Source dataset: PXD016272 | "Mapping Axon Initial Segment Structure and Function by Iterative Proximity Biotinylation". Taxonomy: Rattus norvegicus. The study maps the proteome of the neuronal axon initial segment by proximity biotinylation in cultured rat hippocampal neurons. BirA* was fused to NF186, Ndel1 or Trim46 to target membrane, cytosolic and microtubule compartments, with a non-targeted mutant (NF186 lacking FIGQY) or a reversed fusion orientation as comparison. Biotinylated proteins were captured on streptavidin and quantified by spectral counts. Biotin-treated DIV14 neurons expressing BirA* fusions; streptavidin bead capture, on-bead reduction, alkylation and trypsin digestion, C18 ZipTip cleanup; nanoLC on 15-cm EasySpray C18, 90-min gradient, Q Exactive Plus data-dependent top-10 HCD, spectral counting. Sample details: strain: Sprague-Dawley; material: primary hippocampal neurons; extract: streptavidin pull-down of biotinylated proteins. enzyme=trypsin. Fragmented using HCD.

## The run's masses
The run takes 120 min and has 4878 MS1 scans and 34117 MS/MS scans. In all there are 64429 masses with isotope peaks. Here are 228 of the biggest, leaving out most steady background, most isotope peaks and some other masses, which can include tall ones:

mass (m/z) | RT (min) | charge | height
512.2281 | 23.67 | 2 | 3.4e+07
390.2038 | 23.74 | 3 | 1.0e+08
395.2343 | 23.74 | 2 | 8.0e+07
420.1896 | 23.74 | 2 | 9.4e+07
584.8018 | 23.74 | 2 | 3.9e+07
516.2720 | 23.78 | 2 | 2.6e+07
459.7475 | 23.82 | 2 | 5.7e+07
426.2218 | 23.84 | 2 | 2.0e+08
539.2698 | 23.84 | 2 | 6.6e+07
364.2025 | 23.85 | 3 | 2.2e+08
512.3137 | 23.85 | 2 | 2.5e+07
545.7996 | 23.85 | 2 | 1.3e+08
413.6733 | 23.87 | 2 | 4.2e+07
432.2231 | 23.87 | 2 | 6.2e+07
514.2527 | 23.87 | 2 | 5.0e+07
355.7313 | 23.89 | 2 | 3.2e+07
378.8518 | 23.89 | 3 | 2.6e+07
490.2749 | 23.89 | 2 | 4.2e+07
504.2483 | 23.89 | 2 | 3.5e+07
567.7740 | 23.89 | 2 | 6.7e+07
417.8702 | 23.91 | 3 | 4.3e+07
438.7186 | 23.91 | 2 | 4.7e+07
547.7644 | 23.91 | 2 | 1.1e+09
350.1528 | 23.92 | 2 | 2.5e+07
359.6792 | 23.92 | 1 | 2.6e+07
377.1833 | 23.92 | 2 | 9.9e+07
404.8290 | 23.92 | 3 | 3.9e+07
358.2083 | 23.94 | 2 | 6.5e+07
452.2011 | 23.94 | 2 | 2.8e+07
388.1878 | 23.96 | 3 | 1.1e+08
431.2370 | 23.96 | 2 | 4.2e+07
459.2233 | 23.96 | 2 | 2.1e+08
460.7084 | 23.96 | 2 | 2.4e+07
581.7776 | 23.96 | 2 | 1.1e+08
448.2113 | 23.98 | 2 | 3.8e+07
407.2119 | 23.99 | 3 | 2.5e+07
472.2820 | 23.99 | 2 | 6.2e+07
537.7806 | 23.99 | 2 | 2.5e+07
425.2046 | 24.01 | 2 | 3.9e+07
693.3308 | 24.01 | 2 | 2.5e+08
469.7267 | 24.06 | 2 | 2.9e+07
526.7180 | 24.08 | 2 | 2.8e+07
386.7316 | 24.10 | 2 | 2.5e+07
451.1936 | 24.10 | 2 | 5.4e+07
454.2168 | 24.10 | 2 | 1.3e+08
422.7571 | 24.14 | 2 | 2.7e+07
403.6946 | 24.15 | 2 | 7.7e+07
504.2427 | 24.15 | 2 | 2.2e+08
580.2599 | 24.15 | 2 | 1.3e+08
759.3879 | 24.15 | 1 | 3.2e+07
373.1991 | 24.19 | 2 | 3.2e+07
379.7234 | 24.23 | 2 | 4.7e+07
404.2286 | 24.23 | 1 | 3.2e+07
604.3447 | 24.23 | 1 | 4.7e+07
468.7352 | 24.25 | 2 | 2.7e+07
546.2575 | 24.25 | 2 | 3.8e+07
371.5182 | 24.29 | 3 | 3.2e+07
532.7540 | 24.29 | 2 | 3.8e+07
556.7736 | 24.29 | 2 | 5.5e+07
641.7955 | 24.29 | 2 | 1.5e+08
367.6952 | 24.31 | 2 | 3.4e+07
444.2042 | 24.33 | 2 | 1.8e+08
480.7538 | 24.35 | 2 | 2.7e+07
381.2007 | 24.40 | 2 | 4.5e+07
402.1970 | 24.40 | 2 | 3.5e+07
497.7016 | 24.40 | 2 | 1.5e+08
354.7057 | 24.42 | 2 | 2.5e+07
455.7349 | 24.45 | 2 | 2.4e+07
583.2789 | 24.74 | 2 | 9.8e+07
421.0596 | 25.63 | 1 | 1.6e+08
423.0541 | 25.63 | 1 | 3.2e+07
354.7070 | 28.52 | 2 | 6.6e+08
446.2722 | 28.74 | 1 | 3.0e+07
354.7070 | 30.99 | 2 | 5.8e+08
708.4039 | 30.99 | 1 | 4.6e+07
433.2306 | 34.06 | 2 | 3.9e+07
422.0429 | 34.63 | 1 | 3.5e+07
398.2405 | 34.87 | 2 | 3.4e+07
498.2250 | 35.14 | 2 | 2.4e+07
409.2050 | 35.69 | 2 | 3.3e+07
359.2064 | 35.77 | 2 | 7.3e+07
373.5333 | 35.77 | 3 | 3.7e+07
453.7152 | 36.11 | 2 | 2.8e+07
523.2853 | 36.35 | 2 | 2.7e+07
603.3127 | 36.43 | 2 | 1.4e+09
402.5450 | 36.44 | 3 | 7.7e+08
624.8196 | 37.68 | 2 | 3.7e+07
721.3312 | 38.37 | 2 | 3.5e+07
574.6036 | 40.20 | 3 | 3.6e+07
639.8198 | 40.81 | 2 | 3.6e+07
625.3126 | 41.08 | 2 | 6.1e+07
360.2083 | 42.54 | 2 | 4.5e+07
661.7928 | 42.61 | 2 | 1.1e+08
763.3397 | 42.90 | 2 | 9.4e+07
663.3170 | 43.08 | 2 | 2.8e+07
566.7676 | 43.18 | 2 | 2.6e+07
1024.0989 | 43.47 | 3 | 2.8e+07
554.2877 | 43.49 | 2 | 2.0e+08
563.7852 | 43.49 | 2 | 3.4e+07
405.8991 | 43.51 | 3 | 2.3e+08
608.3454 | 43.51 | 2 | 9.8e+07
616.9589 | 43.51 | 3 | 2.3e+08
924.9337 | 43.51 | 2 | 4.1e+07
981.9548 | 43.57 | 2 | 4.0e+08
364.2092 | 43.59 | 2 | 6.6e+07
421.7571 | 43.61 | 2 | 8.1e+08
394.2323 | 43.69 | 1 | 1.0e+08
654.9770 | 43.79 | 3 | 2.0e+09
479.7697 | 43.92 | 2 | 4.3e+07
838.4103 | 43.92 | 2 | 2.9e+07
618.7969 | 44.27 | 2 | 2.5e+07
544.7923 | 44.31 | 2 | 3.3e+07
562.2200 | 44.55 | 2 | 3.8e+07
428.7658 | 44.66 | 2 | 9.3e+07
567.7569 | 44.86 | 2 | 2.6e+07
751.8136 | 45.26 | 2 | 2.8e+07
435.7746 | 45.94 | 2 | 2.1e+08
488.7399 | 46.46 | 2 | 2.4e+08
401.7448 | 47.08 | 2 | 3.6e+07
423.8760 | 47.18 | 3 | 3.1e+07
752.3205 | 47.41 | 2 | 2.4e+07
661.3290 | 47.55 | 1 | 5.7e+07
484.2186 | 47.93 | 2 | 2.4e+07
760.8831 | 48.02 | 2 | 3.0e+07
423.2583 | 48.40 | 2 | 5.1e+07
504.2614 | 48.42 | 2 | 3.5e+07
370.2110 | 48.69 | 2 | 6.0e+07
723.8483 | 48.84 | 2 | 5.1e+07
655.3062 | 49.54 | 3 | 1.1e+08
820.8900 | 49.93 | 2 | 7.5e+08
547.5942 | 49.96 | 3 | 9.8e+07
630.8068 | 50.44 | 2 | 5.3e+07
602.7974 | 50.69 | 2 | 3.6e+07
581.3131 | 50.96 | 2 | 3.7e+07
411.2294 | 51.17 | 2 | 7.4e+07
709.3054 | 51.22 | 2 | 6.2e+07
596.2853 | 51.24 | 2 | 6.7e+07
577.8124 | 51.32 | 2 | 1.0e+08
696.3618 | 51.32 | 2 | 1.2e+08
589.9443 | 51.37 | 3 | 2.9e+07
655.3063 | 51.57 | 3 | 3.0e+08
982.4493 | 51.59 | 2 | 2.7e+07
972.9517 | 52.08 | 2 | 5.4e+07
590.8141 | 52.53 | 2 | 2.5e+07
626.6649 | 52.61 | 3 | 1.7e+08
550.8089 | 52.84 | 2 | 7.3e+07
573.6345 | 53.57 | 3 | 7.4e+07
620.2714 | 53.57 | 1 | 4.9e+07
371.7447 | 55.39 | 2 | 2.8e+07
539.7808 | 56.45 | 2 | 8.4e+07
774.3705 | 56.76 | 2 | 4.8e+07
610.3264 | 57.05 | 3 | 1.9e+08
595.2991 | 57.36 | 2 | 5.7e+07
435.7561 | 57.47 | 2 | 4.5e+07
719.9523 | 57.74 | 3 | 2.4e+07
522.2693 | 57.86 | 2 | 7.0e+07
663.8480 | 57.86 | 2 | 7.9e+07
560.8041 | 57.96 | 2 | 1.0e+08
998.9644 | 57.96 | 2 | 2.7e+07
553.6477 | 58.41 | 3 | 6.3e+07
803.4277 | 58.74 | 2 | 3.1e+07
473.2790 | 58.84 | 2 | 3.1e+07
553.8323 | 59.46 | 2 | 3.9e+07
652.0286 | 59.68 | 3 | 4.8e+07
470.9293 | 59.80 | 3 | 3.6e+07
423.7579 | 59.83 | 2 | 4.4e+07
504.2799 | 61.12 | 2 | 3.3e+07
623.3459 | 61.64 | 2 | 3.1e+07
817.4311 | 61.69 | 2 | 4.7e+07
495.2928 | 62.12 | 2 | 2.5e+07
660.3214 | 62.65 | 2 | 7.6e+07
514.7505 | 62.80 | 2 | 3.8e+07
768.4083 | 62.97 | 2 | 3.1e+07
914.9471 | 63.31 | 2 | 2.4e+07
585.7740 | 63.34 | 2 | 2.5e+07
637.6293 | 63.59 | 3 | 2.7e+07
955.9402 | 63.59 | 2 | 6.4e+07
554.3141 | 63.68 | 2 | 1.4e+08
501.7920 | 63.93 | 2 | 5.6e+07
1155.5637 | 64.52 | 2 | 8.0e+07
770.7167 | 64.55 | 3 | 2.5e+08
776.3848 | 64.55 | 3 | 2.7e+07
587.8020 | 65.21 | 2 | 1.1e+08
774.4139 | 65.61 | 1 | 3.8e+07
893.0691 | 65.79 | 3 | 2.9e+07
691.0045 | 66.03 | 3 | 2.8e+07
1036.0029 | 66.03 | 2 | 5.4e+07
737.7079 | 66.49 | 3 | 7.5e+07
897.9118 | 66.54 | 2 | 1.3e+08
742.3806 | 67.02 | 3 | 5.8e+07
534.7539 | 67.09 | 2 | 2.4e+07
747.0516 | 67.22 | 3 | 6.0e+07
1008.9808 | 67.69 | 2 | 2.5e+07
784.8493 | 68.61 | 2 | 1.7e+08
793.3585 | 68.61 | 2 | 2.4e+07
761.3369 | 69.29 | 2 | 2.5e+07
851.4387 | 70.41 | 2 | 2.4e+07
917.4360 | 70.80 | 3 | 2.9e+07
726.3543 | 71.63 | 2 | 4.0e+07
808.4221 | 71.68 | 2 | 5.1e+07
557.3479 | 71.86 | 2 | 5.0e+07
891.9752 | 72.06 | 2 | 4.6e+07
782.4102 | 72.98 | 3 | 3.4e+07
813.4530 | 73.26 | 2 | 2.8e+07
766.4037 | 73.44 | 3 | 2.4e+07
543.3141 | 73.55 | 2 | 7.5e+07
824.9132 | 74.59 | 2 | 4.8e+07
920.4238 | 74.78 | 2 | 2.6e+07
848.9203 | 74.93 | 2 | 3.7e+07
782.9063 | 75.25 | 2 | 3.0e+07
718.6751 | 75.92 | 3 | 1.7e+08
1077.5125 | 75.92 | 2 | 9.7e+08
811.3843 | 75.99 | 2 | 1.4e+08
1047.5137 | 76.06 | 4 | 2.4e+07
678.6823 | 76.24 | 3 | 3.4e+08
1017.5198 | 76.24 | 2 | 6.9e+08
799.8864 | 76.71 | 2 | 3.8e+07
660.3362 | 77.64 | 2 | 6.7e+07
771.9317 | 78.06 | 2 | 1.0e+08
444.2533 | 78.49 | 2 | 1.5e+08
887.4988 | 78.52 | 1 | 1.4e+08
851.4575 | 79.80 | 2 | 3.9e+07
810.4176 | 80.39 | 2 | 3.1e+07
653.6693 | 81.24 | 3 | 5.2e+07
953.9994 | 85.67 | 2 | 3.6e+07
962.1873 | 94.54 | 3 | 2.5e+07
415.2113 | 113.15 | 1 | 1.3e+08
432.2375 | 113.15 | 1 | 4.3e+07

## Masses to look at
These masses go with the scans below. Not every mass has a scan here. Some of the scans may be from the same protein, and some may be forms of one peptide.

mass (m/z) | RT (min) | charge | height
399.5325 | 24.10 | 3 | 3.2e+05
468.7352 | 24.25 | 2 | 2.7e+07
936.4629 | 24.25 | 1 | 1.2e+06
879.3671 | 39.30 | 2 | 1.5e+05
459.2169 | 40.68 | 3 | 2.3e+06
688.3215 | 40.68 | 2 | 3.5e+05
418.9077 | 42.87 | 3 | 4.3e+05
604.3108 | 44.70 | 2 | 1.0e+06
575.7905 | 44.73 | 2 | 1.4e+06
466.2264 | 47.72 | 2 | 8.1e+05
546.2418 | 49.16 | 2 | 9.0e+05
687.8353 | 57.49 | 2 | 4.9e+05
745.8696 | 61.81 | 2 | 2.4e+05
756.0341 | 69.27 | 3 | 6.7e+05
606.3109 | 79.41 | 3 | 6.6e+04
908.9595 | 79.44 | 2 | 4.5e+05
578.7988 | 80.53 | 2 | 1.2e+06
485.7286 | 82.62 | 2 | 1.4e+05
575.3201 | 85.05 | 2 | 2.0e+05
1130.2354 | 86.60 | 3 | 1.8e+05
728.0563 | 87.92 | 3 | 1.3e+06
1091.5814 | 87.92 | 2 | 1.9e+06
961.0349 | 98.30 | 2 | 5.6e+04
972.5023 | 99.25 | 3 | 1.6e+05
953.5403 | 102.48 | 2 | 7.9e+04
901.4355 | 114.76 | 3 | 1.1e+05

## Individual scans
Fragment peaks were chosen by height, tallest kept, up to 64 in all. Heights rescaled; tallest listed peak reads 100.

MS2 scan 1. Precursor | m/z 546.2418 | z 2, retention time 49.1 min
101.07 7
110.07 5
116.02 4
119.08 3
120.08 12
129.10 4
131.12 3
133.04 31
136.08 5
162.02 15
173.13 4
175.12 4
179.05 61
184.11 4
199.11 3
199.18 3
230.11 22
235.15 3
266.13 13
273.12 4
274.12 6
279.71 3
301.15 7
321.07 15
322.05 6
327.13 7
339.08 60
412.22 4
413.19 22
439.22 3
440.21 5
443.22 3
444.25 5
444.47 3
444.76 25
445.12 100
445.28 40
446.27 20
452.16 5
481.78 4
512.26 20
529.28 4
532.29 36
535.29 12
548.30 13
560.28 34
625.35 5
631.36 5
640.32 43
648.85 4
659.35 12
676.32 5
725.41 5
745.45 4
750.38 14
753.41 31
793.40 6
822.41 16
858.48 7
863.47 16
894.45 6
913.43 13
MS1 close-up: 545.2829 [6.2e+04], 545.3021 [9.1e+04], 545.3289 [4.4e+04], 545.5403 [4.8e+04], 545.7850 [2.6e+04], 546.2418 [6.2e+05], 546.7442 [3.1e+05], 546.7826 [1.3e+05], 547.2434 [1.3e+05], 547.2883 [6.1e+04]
Peptide candidates:
1) GAHFVQLC(cam)C(cam) (almost certain, 99%)
Peak annotations: 179.05 y1, 339.08 y2, 452.16 y3, 266.13 b3, 413.19 b4, 512.26 b5, 640.32 b6, 753.41 b7, 913.43 b8, 321.07 y2-H2O, 101.07 a2, 725.41 a7, 110.07 imm. H, 120.08 imm. F, 133.04 imm. C(cam)

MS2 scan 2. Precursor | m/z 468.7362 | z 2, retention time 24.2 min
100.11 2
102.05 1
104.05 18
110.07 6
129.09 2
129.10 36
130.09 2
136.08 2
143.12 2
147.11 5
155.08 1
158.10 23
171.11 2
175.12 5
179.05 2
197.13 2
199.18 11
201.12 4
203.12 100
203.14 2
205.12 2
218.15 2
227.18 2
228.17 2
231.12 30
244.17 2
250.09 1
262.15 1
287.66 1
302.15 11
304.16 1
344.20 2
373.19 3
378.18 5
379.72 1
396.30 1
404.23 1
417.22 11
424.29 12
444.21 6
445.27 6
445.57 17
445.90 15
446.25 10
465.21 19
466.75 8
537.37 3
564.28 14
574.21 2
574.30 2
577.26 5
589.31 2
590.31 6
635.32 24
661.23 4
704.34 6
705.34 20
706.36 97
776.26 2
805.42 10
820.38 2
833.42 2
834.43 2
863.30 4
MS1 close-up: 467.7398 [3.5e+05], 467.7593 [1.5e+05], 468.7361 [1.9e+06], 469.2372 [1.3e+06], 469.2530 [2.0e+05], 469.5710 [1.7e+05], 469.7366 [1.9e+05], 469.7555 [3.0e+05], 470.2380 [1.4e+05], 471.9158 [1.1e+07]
Peptide candidates:
1) MVAAVSC(cam)AK (almost certain, 99%)
Peak annotations: 147.11 y1, 218.15 y2, 378.18 y3, 465.21 y4, 564.28 y5, 635.32 y6, 706.36 y7, 805.42 y8, 231.12 b2, 302.15 b3, 373.19 b4, 129.10 y1-H2O, 130.09 y1-NH3, 201.12 y2-NH3, 203.12 a2, 143.12 internal VA-CO, 171.11 internal VA, 104.05 imm. M

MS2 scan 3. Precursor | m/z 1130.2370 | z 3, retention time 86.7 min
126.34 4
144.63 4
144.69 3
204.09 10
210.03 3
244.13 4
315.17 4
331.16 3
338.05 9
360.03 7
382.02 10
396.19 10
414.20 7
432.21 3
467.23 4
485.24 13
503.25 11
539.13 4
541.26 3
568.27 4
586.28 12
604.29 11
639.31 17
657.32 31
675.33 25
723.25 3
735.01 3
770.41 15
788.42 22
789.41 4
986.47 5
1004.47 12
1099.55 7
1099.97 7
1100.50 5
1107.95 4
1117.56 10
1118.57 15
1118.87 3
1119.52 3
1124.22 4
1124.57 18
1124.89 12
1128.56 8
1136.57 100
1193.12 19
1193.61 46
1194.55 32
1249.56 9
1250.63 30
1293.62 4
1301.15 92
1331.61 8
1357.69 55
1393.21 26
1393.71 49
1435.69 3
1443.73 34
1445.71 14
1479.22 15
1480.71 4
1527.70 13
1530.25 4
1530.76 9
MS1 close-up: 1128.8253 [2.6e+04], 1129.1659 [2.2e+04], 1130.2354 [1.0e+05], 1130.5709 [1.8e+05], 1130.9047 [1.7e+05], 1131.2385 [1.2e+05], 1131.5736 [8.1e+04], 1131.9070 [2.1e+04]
Peptide candidates:
1) SGVSTATAITDIPSGNLAGSGEAGKLEEVMQELR (highly likely, 90%)
Peak annotations: 1136.57 y22²⁺, 1193.12 y23²⁺, 1250.63 y24²⁺, 1301.15 y25²⁺, 1357.69 y26²⁺, 1393.21 y27²⁺, 1443.73 y28²⁺, 1479.22 y29²⁺, 244.13 b3, 331.16 b4, 432.21 b5, 503.25 b6, 604.29 b7, 675.33 b8, 788.42 b9, 1004.47 b11, 1117.56 b12, 1128.56 y9-H2O, 414.20 b5-H2O, 485.24 b6-H2O, 586.28 b7-H2O, 657.32 b8-H2O, 770.41 b9-H2O, 986.47 b11-H2O, 1099.55 b12-H2O, 1124.22 precursor-H2O³⁺, 1124.57 precursor-NH3³⁺, 1393.71 y27²⁺ 13C

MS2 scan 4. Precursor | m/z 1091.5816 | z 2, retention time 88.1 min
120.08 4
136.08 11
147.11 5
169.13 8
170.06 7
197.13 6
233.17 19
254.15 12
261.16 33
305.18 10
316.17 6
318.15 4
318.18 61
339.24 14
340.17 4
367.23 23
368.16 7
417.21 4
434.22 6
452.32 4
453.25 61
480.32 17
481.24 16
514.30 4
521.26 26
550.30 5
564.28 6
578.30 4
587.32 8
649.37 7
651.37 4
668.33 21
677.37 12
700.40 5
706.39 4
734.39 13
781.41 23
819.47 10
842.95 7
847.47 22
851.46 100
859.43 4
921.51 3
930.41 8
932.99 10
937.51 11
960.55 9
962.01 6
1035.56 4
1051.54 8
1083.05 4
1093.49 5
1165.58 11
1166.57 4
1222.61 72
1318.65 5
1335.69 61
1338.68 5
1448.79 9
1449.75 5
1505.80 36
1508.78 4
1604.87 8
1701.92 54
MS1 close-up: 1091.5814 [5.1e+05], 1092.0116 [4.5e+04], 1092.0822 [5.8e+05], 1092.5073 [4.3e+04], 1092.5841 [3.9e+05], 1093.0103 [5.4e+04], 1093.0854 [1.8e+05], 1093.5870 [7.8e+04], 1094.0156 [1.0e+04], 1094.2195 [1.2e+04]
Peptide candidates:
1) IFGYPVGIIGNNGVLFSESAK (almost certain, 99%)
Peak annotations: 147.11 y1, 305.18 y3, 434.22 y4, 521.26 y5, 668.33 y6, 781.41 y7, 1051.54 y10, 1165.58 y11, 1222.61 y12, 1335.69 y13, 1448.79 y14, 1505.80 y15, 1604.87 y16, 1701.92 y17, 851.46 y17²⁺, 932.99 y18²⁺, 261.16 b2, 318.18 b3, 481.24 b4, 578.30 b5, 677.37 b6, 734.39 b7, 847.47 b8, 960.55 b9, 1318.65 y13-NH3, 842.95 y17-NH3²⁺, 233.17 a2, 453.25 a4, 550.30 a5, 649.37 a6, 706.39 a7, 819.47 a8, 169.13 internal PV-CO, 197.13 internal PV, 254.15 internal PVG, 318.15 internal GYP, 367.23 internal PVGI, 368.16 internal FGY, 417.21 internal GYPV, 480.32 internal PVGII, 120.08 imm. F, 136.08 imm. Y

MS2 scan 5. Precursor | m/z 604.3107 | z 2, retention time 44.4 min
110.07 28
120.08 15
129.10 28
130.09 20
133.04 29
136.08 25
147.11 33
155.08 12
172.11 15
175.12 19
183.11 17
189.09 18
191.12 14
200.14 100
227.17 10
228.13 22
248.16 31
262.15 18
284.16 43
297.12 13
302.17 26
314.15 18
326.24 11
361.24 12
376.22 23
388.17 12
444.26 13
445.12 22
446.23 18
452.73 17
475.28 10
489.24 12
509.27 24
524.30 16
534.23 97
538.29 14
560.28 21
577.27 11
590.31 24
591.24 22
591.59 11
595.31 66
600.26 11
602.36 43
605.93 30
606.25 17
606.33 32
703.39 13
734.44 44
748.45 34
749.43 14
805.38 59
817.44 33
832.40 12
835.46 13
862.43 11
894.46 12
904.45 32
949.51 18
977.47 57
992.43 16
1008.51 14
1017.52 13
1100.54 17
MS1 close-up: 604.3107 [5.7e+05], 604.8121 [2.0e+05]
Peptide candidates:
1) QANC(cam)PLYITK (almost certain, 99%)
Peak annotations: 147.11 y1, 248.16 y2, 361.24 y3, 524.30 y4, 734.44 y6, 894.46 y7, 1008.51 y8, 314.15 b3, 129.10 y1-H2O, 130.09 y1-NH3, 297.12 b3-NH3, 172.11 a2, 595.31 precursor-H2O²⁺, 133.04 imm. C(cam), 136.08 imm. Y

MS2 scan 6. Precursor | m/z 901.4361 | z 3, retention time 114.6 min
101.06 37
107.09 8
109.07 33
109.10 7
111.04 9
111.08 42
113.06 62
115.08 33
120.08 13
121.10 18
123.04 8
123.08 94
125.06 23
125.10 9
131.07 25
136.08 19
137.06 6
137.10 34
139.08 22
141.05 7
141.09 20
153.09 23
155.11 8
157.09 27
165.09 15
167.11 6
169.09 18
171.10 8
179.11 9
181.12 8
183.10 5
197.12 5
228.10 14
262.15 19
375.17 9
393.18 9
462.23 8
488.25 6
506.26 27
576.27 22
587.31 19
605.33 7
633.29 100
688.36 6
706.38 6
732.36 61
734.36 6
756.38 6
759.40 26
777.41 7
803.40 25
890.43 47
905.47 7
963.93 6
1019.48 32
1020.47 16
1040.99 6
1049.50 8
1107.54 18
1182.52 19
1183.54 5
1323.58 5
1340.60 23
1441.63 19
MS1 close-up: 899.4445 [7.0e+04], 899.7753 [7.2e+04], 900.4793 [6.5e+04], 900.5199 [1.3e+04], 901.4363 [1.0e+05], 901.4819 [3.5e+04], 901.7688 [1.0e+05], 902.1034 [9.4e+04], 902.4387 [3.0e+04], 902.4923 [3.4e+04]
Peptide candidates: not identified

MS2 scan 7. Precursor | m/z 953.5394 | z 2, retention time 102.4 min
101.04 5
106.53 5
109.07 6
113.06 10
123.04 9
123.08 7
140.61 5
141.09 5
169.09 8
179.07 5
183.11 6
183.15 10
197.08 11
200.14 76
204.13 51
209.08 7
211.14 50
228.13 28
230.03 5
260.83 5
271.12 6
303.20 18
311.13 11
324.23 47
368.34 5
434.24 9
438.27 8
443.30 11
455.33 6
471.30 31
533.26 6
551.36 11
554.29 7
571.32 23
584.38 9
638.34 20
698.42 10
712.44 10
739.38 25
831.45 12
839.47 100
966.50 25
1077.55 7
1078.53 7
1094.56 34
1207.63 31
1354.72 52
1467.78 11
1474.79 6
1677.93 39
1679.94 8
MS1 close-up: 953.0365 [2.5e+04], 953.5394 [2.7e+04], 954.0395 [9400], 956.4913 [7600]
Peptide candidates:
1) NIPLLFLQNITGFMVGK as its M+1 isotope (almost certain, 99%)
Peak annotations: 204.13 y2, 303.20 y3, 434.24 y4, 638.34 y6, 739.38 y7, 966.50 y9, 1094.56 y10, 1207.63 y11, 1354.72 y12, 1467.78 y13, 1677.93 y15, 839.47 y15²⁺, 228.13 b2, 438.27 b4, 551.36 b5, 698.42 b6, 1077.55 y10-NH3, 200.14 a2, 183.15 internal IP-CO, 211.14 internal IP, 324.23 internal IPL, 471.30 internal PLLF, 584.38 internal PLLFL, 712.44 internal PLLFLQ

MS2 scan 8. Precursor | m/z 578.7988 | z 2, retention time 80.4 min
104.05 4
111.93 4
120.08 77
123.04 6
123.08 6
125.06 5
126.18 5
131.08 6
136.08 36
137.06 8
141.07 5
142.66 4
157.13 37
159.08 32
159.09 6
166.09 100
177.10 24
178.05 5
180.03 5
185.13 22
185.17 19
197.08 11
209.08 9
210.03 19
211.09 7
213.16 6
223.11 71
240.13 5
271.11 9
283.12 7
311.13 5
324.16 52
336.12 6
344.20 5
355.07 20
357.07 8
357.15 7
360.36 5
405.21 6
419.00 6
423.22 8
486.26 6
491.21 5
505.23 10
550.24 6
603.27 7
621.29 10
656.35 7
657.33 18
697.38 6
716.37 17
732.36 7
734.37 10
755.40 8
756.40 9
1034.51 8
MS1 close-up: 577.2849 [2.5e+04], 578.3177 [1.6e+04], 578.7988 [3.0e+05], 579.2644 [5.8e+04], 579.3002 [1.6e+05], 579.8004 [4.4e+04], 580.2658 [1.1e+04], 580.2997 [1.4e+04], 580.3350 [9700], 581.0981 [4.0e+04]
Peptide candidates:
1) ALYGDTLVTGF (almost certain, 99%)
Peak annotations: 166.09 y1, 223.11 y2, 324.16 y3, 423.22 y4, 185.13 b2, 405.21 b4, 621.29 b6, 734.37 b7, 603.27 b6-H2O, 716.37 b7-H2O, 157.13 a2, 131.08 internal TG-CO, 141.07 internal TG-H2O, 159.08 internal TG, 185.17 internal LV-CO, 213.16 internal LV, 336.12 internal YGD, 120.08 imm. F, 136.08 imm. Y

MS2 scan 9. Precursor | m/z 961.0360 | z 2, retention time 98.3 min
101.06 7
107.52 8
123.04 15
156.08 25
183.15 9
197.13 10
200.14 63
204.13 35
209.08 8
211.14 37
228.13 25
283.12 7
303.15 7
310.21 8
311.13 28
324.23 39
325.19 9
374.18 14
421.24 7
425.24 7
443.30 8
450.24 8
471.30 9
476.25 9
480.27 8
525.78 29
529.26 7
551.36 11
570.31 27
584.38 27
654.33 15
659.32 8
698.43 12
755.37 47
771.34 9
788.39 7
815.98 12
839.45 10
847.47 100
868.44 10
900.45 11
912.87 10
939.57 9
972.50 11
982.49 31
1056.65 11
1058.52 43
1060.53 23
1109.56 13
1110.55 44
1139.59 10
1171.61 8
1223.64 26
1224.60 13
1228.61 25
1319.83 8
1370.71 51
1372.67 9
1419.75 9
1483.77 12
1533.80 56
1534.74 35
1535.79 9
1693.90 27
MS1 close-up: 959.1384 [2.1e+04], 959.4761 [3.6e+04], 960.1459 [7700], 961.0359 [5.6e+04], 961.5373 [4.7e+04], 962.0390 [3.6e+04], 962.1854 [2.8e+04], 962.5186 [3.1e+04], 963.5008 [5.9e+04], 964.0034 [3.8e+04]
Peptide candidates:
1) NIPLLFLQNITGFM(ox)VGK (almost certain, 99%)
Peak annotations: 204.13 y2, 450.24 y4, 654.33 y6, 755.37 y7, 982.49 y9, 1110.55 y10, 1223.64 y11, 1370.71 y12, 1483.77 y13, 847.47 y15²⁺, 228.13 b2, 325.19 b3, 551.36 b5, 698.43 b6, 939.57 b8, 421.24 b4-NH3, 200.14 a2, 183.15 internal IP-CO, 211.14 internal IP, 324.23 internal IPL, 471.30 internal PLLF, 584.38 internal PLLFL

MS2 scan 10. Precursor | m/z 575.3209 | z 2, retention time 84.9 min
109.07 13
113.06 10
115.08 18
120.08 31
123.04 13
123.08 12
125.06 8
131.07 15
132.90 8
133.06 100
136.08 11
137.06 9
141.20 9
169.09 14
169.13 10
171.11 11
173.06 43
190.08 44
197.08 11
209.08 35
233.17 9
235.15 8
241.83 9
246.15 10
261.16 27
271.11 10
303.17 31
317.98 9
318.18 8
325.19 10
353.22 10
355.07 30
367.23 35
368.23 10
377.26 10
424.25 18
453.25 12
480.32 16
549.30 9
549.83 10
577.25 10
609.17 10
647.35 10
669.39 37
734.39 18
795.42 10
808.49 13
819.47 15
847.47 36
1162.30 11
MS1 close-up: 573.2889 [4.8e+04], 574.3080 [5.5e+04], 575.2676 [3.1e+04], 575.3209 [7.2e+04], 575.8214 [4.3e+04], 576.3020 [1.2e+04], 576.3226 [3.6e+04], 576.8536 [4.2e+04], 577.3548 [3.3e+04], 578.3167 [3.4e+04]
Against scan 4, this peptide measures about 1032.52 Da lighter. Shared peaks include that scan's b2, b3, b7 and b8. Shifted by that mass: that scan's y11 to 133.06 (y1 here), y12 to 190.08 (y2 here), y13 to 303.17 (y3 here), y17 to 669.39 (y7 here).
Peptide candidates:
1) IFGYPVGIIGN (almost certain, 99%)
Peak annotations: 133.06 y1, 190.08 y2, 303.17 y3, 669.39 y7, 261.16 b2, 318.18 b3, 734.39 b7, 847.47 b8, 173.06 y2-NH3, 233.17 a2, 819.47 a8, 171.11 internal GI, 367.23 internal PVGI, 480.32 internal PVGII, 120.08 imm. F, 136.08 imm. Y

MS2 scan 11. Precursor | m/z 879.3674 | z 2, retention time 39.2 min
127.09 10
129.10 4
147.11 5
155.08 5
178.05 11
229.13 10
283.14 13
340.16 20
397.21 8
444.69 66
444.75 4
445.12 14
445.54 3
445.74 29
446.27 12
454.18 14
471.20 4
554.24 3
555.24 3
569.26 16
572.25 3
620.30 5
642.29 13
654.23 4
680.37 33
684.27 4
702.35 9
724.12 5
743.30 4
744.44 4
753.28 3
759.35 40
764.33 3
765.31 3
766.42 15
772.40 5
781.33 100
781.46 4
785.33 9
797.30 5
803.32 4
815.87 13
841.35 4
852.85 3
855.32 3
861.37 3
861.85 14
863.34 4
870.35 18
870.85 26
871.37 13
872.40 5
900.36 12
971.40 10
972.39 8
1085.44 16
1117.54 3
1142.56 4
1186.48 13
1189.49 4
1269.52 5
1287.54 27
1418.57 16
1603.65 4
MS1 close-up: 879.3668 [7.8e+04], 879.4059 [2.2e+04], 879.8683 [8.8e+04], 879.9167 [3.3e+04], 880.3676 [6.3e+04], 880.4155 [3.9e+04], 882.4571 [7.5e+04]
Peptide candidates:
1) GPGQMTTNADTDGDSYK (almost certain, 99%)
Peak annotations: 147.11 y1, 397.21 y3, 569.26 y5, 684.27 y6, 785.33 y7, 900.36 y8, 971.40 y9, 1085.44 y10, 1186.48 y11, 1287.54 y12, 1418.57 y13, 1603.65 y15, 155.08 b2, 340.16 b4, 471.20 b5, 572.25 b6, 1189.49 b12, 129.10 y1-H2O, 1269.52 y12-H2O, 765.31 y14-NH3²⁺, 454.18 b5-NH3, 554.24 b6-H2O, 841.35 b9-NH3, 127.09 a2, 870.35 precursor-H2O²⁺, 870.85 precursor-NH3²⁺, 283.14 internal PGQ

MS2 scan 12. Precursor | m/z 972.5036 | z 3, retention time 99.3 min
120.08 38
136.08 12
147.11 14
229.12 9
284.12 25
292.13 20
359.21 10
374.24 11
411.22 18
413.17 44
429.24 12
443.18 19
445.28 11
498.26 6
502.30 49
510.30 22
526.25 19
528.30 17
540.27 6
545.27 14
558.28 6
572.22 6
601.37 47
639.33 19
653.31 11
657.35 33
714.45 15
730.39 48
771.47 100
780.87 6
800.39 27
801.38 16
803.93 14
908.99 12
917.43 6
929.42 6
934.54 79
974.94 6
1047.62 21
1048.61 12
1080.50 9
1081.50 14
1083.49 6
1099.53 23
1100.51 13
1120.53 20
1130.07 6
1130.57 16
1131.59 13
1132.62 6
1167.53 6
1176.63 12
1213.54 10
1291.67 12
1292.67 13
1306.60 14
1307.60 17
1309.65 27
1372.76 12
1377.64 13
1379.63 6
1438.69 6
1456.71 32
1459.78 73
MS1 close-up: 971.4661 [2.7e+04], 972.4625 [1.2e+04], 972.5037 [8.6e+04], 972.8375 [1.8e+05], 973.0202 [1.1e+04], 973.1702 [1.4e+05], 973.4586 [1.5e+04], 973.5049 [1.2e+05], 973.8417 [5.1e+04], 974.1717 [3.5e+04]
Peptide candidates:
1) LDVTVEPSEEPLFPADELYGIVGANLK (almost certain, 99%)
Peak annotations: 147.11 y1, 374.24 y3, 445.28 y4, 502.30 y5, 601.37 y6, 714.45 y7, 771.47 y8, 934.54 y9, 1047.62 y10, 1459.78 y14, 730.39 y14²⁺, 803.93 y15²⁺, 908.99 y17²⁺, 1130.07 y21²⁺, 229.12 b2, 429.24 b4, 528.30 b5, 657.35 b6, 1099.53 b10, 1309.65 b12, 1456.71 b13, 411.22 b4-H2O, 510.30 b5-H2O, 639.33 b6-H2O, 1081.50 b10-H2O, 284.12 internal PAD, 413.17 internal PADE, 443.18 internal EPSE, 526.25 internal PADEL, 653.31 internal PSEEPL, 120.08 imm. F, 136.08 imm. Y, 1130.57 y21²⁺ 13C

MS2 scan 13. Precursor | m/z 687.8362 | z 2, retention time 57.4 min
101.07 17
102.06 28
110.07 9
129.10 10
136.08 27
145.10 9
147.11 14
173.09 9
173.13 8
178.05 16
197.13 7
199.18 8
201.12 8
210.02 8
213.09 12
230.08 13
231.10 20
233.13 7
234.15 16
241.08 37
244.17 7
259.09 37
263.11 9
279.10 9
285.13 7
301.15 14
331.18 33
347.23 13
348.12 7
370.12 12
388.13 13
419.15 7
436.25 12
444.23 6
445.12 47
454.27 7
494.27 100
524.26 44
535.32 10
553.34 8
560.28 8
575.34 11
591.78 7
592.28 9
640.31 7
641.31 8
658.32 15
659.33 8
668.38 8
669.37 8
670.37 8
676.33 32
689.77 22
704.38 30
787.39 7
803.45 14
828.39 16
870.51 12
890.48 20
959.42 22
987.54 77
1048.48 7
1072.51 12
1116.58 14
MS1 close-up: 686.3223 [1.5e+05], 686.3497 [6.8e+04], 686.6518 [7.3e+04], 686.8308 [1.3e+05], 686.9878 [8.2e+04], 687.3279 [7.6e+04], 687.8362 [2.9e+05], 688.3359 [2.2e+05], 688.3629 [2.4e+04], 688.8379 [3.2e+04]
Peptide candidates:
1) EEEPSVEEVLSK (almost certain, 99%)
Peak annotations: 147.11 y1, 234.15 y2, 347.23 y3, 575.34 y5, 704.38 y6, 803.45 y7, 890.48 y8, 987.54 y9, 494.27 y9²⁺, 1116.58 y10, 259.09 b2, 388.13 b3, 129.10 y1-H2O, 241.08 b2-H2O, 370.12 b3-H2O, 102.06 a1, 231.10 a2, 173.13 internal LS-CO, 201.12 internal LS, 641.31 internal PSVEEV
Looks chimeric with: TAQIMFQAYGDK, charge 2, m/z 686.83; its peaks: 173.09 b2, 301.15 b3, 828.39 y7, 959.42 y8, 1072.51 y9

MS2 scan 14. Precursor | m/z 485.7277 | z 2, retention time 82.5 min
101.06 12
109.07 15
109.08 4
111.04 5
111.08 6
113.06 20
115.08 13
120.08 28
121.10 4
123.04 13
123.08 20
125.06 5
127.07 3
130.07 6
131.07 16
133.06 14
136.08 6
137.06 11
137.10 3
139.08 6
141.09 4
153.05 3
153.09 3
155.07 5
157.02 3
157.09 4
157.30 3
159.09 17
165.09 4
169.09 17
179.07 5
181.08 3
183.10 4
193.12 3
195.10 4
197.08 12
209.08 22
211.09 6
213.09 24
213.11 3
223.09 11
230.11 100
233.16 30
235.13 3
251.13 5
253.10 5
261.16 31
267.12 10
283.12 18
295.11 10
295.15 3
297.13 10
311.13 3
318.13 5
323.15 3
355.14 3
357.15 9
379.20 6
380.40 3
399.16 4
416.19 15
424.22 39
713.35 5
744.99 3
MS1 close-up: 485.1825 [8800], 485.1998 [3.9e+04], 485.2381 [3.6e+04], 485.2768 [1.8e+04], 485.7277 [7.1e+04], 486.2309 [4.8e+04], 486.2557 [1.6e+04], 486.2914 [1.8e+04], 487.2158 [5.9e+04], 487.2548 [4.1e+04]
Peptide candidates:
1) FLYMWPN (highly likely, 95%)
Peak annotations: 133.06 y1, 230.11 y2, 416.19 y3, 261.16 b2, 424.22 b3, 213.09 y2-NH3, 399.16 y3-NH3, 233.16 a2, 267.12 internal YM-CO, 295.11 internal YM, 318.13 internal MW, 120.08 imm. F, 136.08 imm. Y, 159.09 imm. W

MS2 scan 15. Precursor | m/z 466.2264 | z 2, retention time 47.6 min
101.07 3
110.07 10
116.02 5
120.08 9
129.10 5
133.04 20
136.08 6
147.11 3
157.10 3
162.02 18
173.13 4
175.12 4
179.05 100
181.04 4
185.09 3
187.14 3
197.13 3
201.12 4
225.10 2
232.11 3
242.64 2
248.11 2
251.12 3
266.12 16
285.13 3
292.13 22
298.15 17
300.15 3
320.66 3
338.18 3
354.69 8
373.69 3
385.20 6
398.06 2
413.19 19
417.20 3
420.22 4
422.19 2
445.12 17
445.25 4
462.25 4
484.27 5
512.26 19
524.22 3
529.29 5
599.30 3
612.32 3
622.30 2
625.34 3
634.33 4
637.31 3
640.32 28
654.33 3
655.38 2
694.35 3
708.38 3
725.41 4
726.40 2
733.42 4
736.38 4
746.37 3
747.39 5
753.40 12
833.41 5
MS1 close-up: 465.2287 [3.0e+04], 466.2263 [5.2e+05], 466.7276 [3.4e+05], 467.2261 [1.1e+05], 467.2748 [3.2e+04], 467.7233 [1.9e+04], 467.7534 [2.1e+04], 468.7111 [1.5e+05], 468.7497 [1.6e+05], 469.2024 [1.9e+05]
Compared with scan 1, this peptide measures about 160.03 Da lighter. The peaks in common include scan 1's b3, b4, b5, b6, b7 and y1. Shifted by that mass: that scan's y3 to 292.13 (y2 here).
Peptide candidates:
1) GAHFVQLC(cam) (highly likely, 95%)
Peak annotations: 179.05 y1, 292.13 y2, 266.12 b3, 413.19 b4, 512.26 b5, 640.32 b6, 320.66 b6²⁺, 753.40 b7, 248.11 b3-H2O, 622.30 b6-H2O, 736.38 b7-NH3, 101.07 a2, 385.20 a4, 484.27 a5, 612.32 a6, 725.41 a7, 285.13 internal HF, 110.07 imm. H, 120.08 imm. F, 133.04 imm. C(cam)

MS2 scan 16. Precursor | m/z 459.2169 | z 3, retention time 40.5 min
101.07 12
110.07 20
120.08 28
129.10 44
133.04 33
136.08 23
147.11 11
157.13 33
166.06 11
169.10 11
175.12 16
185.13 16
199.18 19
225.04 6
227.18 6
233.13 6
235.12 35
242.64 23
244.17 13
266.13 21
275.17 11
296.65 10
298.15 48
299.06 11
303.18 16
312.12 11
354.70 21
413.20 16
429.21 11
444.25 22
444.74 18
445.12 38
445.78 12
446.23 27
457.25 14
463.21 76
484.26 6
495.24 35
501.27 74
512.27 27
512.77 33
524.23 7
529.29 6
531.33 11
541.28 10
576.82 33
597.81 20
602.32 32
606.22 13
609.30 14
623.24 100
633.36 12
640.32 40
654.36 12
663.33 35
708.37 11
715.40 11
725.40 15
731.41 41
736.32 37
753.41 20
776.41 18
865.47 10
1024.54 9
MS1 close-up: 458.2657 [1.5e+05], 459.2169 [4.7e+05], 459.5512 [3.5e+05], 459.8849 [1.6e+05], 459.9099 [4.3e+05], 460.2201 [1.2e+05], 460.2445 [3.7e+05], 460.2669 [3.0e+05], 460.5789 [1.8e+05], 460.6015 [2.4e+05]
Against scan 1, this peptide measures about 284.16 Da heavier. The peaks in common include scan 1's b3, b4, b5, b6 and b7. Shifted by that mass: that scan's y1 to 463.21 (y3 here), y2 to 623.24 (y4 here), y3 to 736.32 (y5 here).
Peptide candidates:
1) GAHFVQLC(cam)C(cam)QR (almost certain, 99%)
Peak annotations: 175.12 y1, 303.18 y2, 463.21 y3, 623.24 y4, 312.12 y4²⁺, 736.32 y5, 266.13 b3, 413.20 b4, 512.27 b5, 640.32 b6, 753.41 b7, 606.22 y4-NH3, 101.07 a2, 484.26 a5, 110.07 imm. H, 120.08 imm. F, 133.04 imm. C(cam)
Looks chimeric with: PHPYPALTPEQK, charge 3, m/z 459.91; its peaks: 147.11 y1, 235.12 b2, 275.17 y2, 495.24 b4, 501.27 y4, 602.32 y5, 663.33 b6, 715.40 y6, 776.41 b7

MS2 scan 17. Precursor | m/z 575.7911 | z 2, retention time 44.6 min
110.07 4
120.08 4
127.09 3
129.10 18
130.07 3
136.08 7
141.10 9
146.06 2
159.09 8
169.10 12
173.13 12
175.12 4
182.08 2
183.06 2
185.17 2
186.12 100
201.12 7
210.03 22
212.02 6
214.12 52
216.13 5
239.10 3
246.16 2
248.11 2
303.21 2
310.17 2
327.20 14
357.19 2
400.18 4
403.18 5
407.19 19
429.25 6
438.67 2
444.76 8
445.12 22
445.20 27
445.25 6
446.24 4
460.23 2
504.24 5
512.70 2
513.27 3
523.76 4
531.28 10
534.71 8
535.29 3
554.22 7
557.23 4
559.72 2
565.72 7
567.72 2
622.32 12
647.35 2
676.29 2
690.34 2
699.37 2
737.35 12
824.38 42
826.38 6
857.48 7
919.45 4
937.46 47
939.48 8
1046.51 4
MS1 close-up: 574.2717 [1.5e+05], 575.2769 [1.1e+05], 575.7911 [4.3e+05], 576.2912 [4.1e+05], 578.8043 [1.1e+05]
Peptide candidates:
1) NVLSDSKPAGY (almost certain, 99%)
Peak annotations: 182.08 y1, 239.10 y2, 407.19 y4, 535.29 y5, 622.32 y6, 737.35 y7, 824.38 y8, 937.46 y9, 214.12 b2, 327.20 b3, 919.45 y9-H2O, 460.23 y9-H2O²⁺, 310.17 b3-NH3, 186.12 a2, 141.10 internal PA-CO, 169.10 internal PA, 173.13 internal LS-CO, 201.12 internal LS, 216.13 internal SK, 403.18 internal LSDS, 136.08 imm. Y

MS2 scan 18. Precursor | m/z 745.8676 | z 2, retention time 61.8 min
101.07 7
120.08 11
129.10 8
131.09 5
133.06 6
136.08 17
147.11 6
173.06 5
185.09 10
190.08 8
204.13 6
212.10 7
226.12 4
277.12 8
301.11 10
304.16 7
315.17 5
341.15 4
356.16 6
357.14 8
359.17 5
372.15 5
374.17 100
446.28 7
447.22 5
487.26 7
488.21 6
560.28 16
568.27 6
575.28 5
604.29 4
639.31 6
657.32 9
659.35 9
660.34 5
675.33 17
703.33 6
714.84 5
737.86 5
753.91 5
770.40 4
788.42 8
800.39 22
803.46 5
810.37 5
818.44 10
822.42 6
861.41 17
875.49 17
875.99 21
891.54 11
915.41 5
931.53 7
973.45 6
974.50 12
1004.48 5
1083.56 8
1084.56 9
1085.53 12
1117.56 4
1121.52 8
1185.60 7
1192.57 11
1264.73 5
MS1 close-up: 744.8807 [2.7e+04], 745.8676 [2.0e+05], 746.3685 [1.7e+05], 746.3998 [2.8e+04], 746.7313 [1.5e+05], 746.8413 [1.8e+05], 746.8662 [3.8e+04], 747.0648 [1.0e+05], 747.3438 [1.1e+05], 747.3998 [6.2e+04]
Compared with scan 3, this peptide measures about 1897.97 Da lighter. Shared peaks include scan 3's b7, b8, b9, b11 and b12.
Peptide candidates:
1) SGVSTATAITDIPSGN (almost certain, 99%)
Peak annotations: 133.06 y1, 190.08 y2, 277.12 y3, 374.17 y4, 487.26 y5, 703.33 y7, 604.29 b7, 675.33 b8, 788.42 b9, 1004.48 b11, 1117.56 b12, 173.06 y2-NH3, 356.16 y4-H2O, 357.14 y4-NH3, 226.12 b3-H2O, 657.32 b8-H2O, 770.40 b9-H2O

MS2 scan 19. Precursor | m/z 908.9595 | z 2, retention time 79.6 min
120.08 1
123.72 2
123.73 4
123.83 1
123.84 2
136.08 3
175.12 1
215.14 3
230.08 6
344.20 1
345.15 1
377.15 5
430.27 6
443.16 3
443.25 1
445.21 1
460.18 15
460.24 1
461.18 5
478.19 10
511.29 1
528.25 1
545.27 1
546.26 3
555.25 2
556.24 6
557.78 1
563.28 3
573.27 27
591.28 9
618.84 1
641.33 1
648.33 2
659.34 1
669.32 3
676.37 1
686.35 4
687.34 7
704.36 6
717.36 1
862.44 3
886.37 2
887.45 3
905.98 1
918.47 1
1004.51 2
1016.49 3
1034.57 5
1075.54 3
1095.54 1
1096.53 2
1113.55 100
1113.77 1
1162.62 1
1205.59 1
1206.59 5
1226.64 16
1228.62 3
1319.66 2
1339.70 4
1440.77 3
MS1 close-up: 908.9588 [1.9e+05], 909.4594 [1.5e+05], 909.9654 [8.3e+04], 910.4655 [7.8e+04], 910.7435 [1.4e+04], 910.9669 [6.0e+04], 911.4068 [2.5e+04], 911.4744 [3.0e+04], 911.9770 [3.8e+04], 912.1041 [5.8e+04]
Peptide candidates:
1) DNFTLIPEGINGIEER (almost certain, 99%)
Peak annotations: 175.12 y1, 717.36 y6, 887.45 y8, 1016.49 y9, 1113.55 y10, 1226.64 y11, 1440.77 y13, 230.08 b2, 377.15 b3, 478.19 b4, 591.28 b5, 704.36 b6, 1095.54 y10-H2O, 1096.53 y10-NH3, 460.18 b4-H2O, 573.27 b5-H2O, 686.35 b6-H2O, 687.34 b6-NH3, 563.28 a5, 676.37 a6, 215.14 internal TL, 120.08 imm. F

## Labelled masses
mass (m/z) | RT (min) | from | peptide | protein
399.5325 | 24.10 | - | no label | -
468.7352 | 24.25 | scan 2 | MVAAVSC(cam)AK | Mccc2
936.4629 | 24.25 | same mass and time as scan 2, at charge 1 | MVAAVSC(cam)AK | Mccc2
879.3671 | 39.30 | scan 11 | GPGQMTTNADTDGDSYK | Add2
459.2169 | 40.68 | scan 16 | GAHFVQLC(cam)C(cam)QR | Mccc2
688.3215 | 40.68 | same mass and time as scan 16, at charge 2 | GAHFVQLC(cam)C(cam)QR | Mccc2
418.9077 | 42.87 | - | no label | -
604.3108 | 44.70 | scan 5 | QANC(cam)PLYITK | Dpysl4
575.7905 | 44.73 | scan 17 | NVLSDSKPAGY | Coro1b
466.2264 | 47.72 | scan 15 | GAHFVQLC(cam) | Mccc2
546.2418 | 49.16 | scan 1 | GAHFVQLC(cam)C(cam) | Mccc2
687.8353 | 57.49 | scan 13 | EEEPSVEEVLSK | a variant or close relative of Add2
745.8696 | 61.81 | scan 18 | SGVSTATAITDIPSGN | Coro1b
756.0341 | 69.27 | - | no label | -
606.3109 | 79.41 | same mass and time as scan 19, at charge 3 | DNFTLIPEGINGIEER | Dpysl4
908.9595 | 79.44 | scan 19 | DNFTLIPEGINGIEER | Dpysl4
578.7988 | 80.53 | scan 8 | ALYGDTLVTGF | Mccc2
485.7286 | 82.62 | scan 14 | FLYMWPN | Mccc2
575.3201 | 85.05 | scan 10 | IFGYPVGIIGN | Mccc2
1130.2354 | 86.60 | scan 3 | SGVSTATAITDIPSGNLAGSGEAGKLEEVMQELR | a variant or close relative of Coro1b
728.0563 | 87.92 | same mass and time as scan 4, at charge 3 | IFGYPVGIIGNNGVLFSESAK | Mccc2
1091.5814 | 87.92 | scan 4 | IFGYPVGIIGNNGVLFSESAK | Mccc2
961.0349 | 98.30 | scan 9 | NIPLLFLQNITGFM(ox)VGK | Mccc2
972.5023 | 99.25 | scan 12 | LDVTVEPSEEPLFPADELYGIVGANLK | Mccc2
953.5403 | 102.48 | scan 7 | NIPLLFLQNITGFMVGK as its M+1 isotope | Mccc2
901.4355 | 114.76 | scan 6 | no label | -

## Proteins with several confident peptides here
- Scans 1, 2, 4, 7, 8, 9, 10, 12, 14, 15 and 16: 10 peptides of Methylcrotonoyl-CoA carboxylase beta chain, mitochondrial (Mccc2, Q5XIT9). These scans cover residues 300-326, 349-359, 362-382, 384-411, 425-433 and 461-467 of its 563 residues.
- Scans 3, 17 and 18: 3 peptides of Coronin-1B (Coro1b, O89046) or of its close relatives.
- Scans 5 and 19: 2 peptides of Dihydropyrimidinase-related protein 4 (Dpysl4, Q62951). These scans cover residues 237-246 and 338-353 of its 564 residues.
- Scans 11 and 13: 2 peptides of Beta-adducin (Add2, Q05764) or of its close relatives.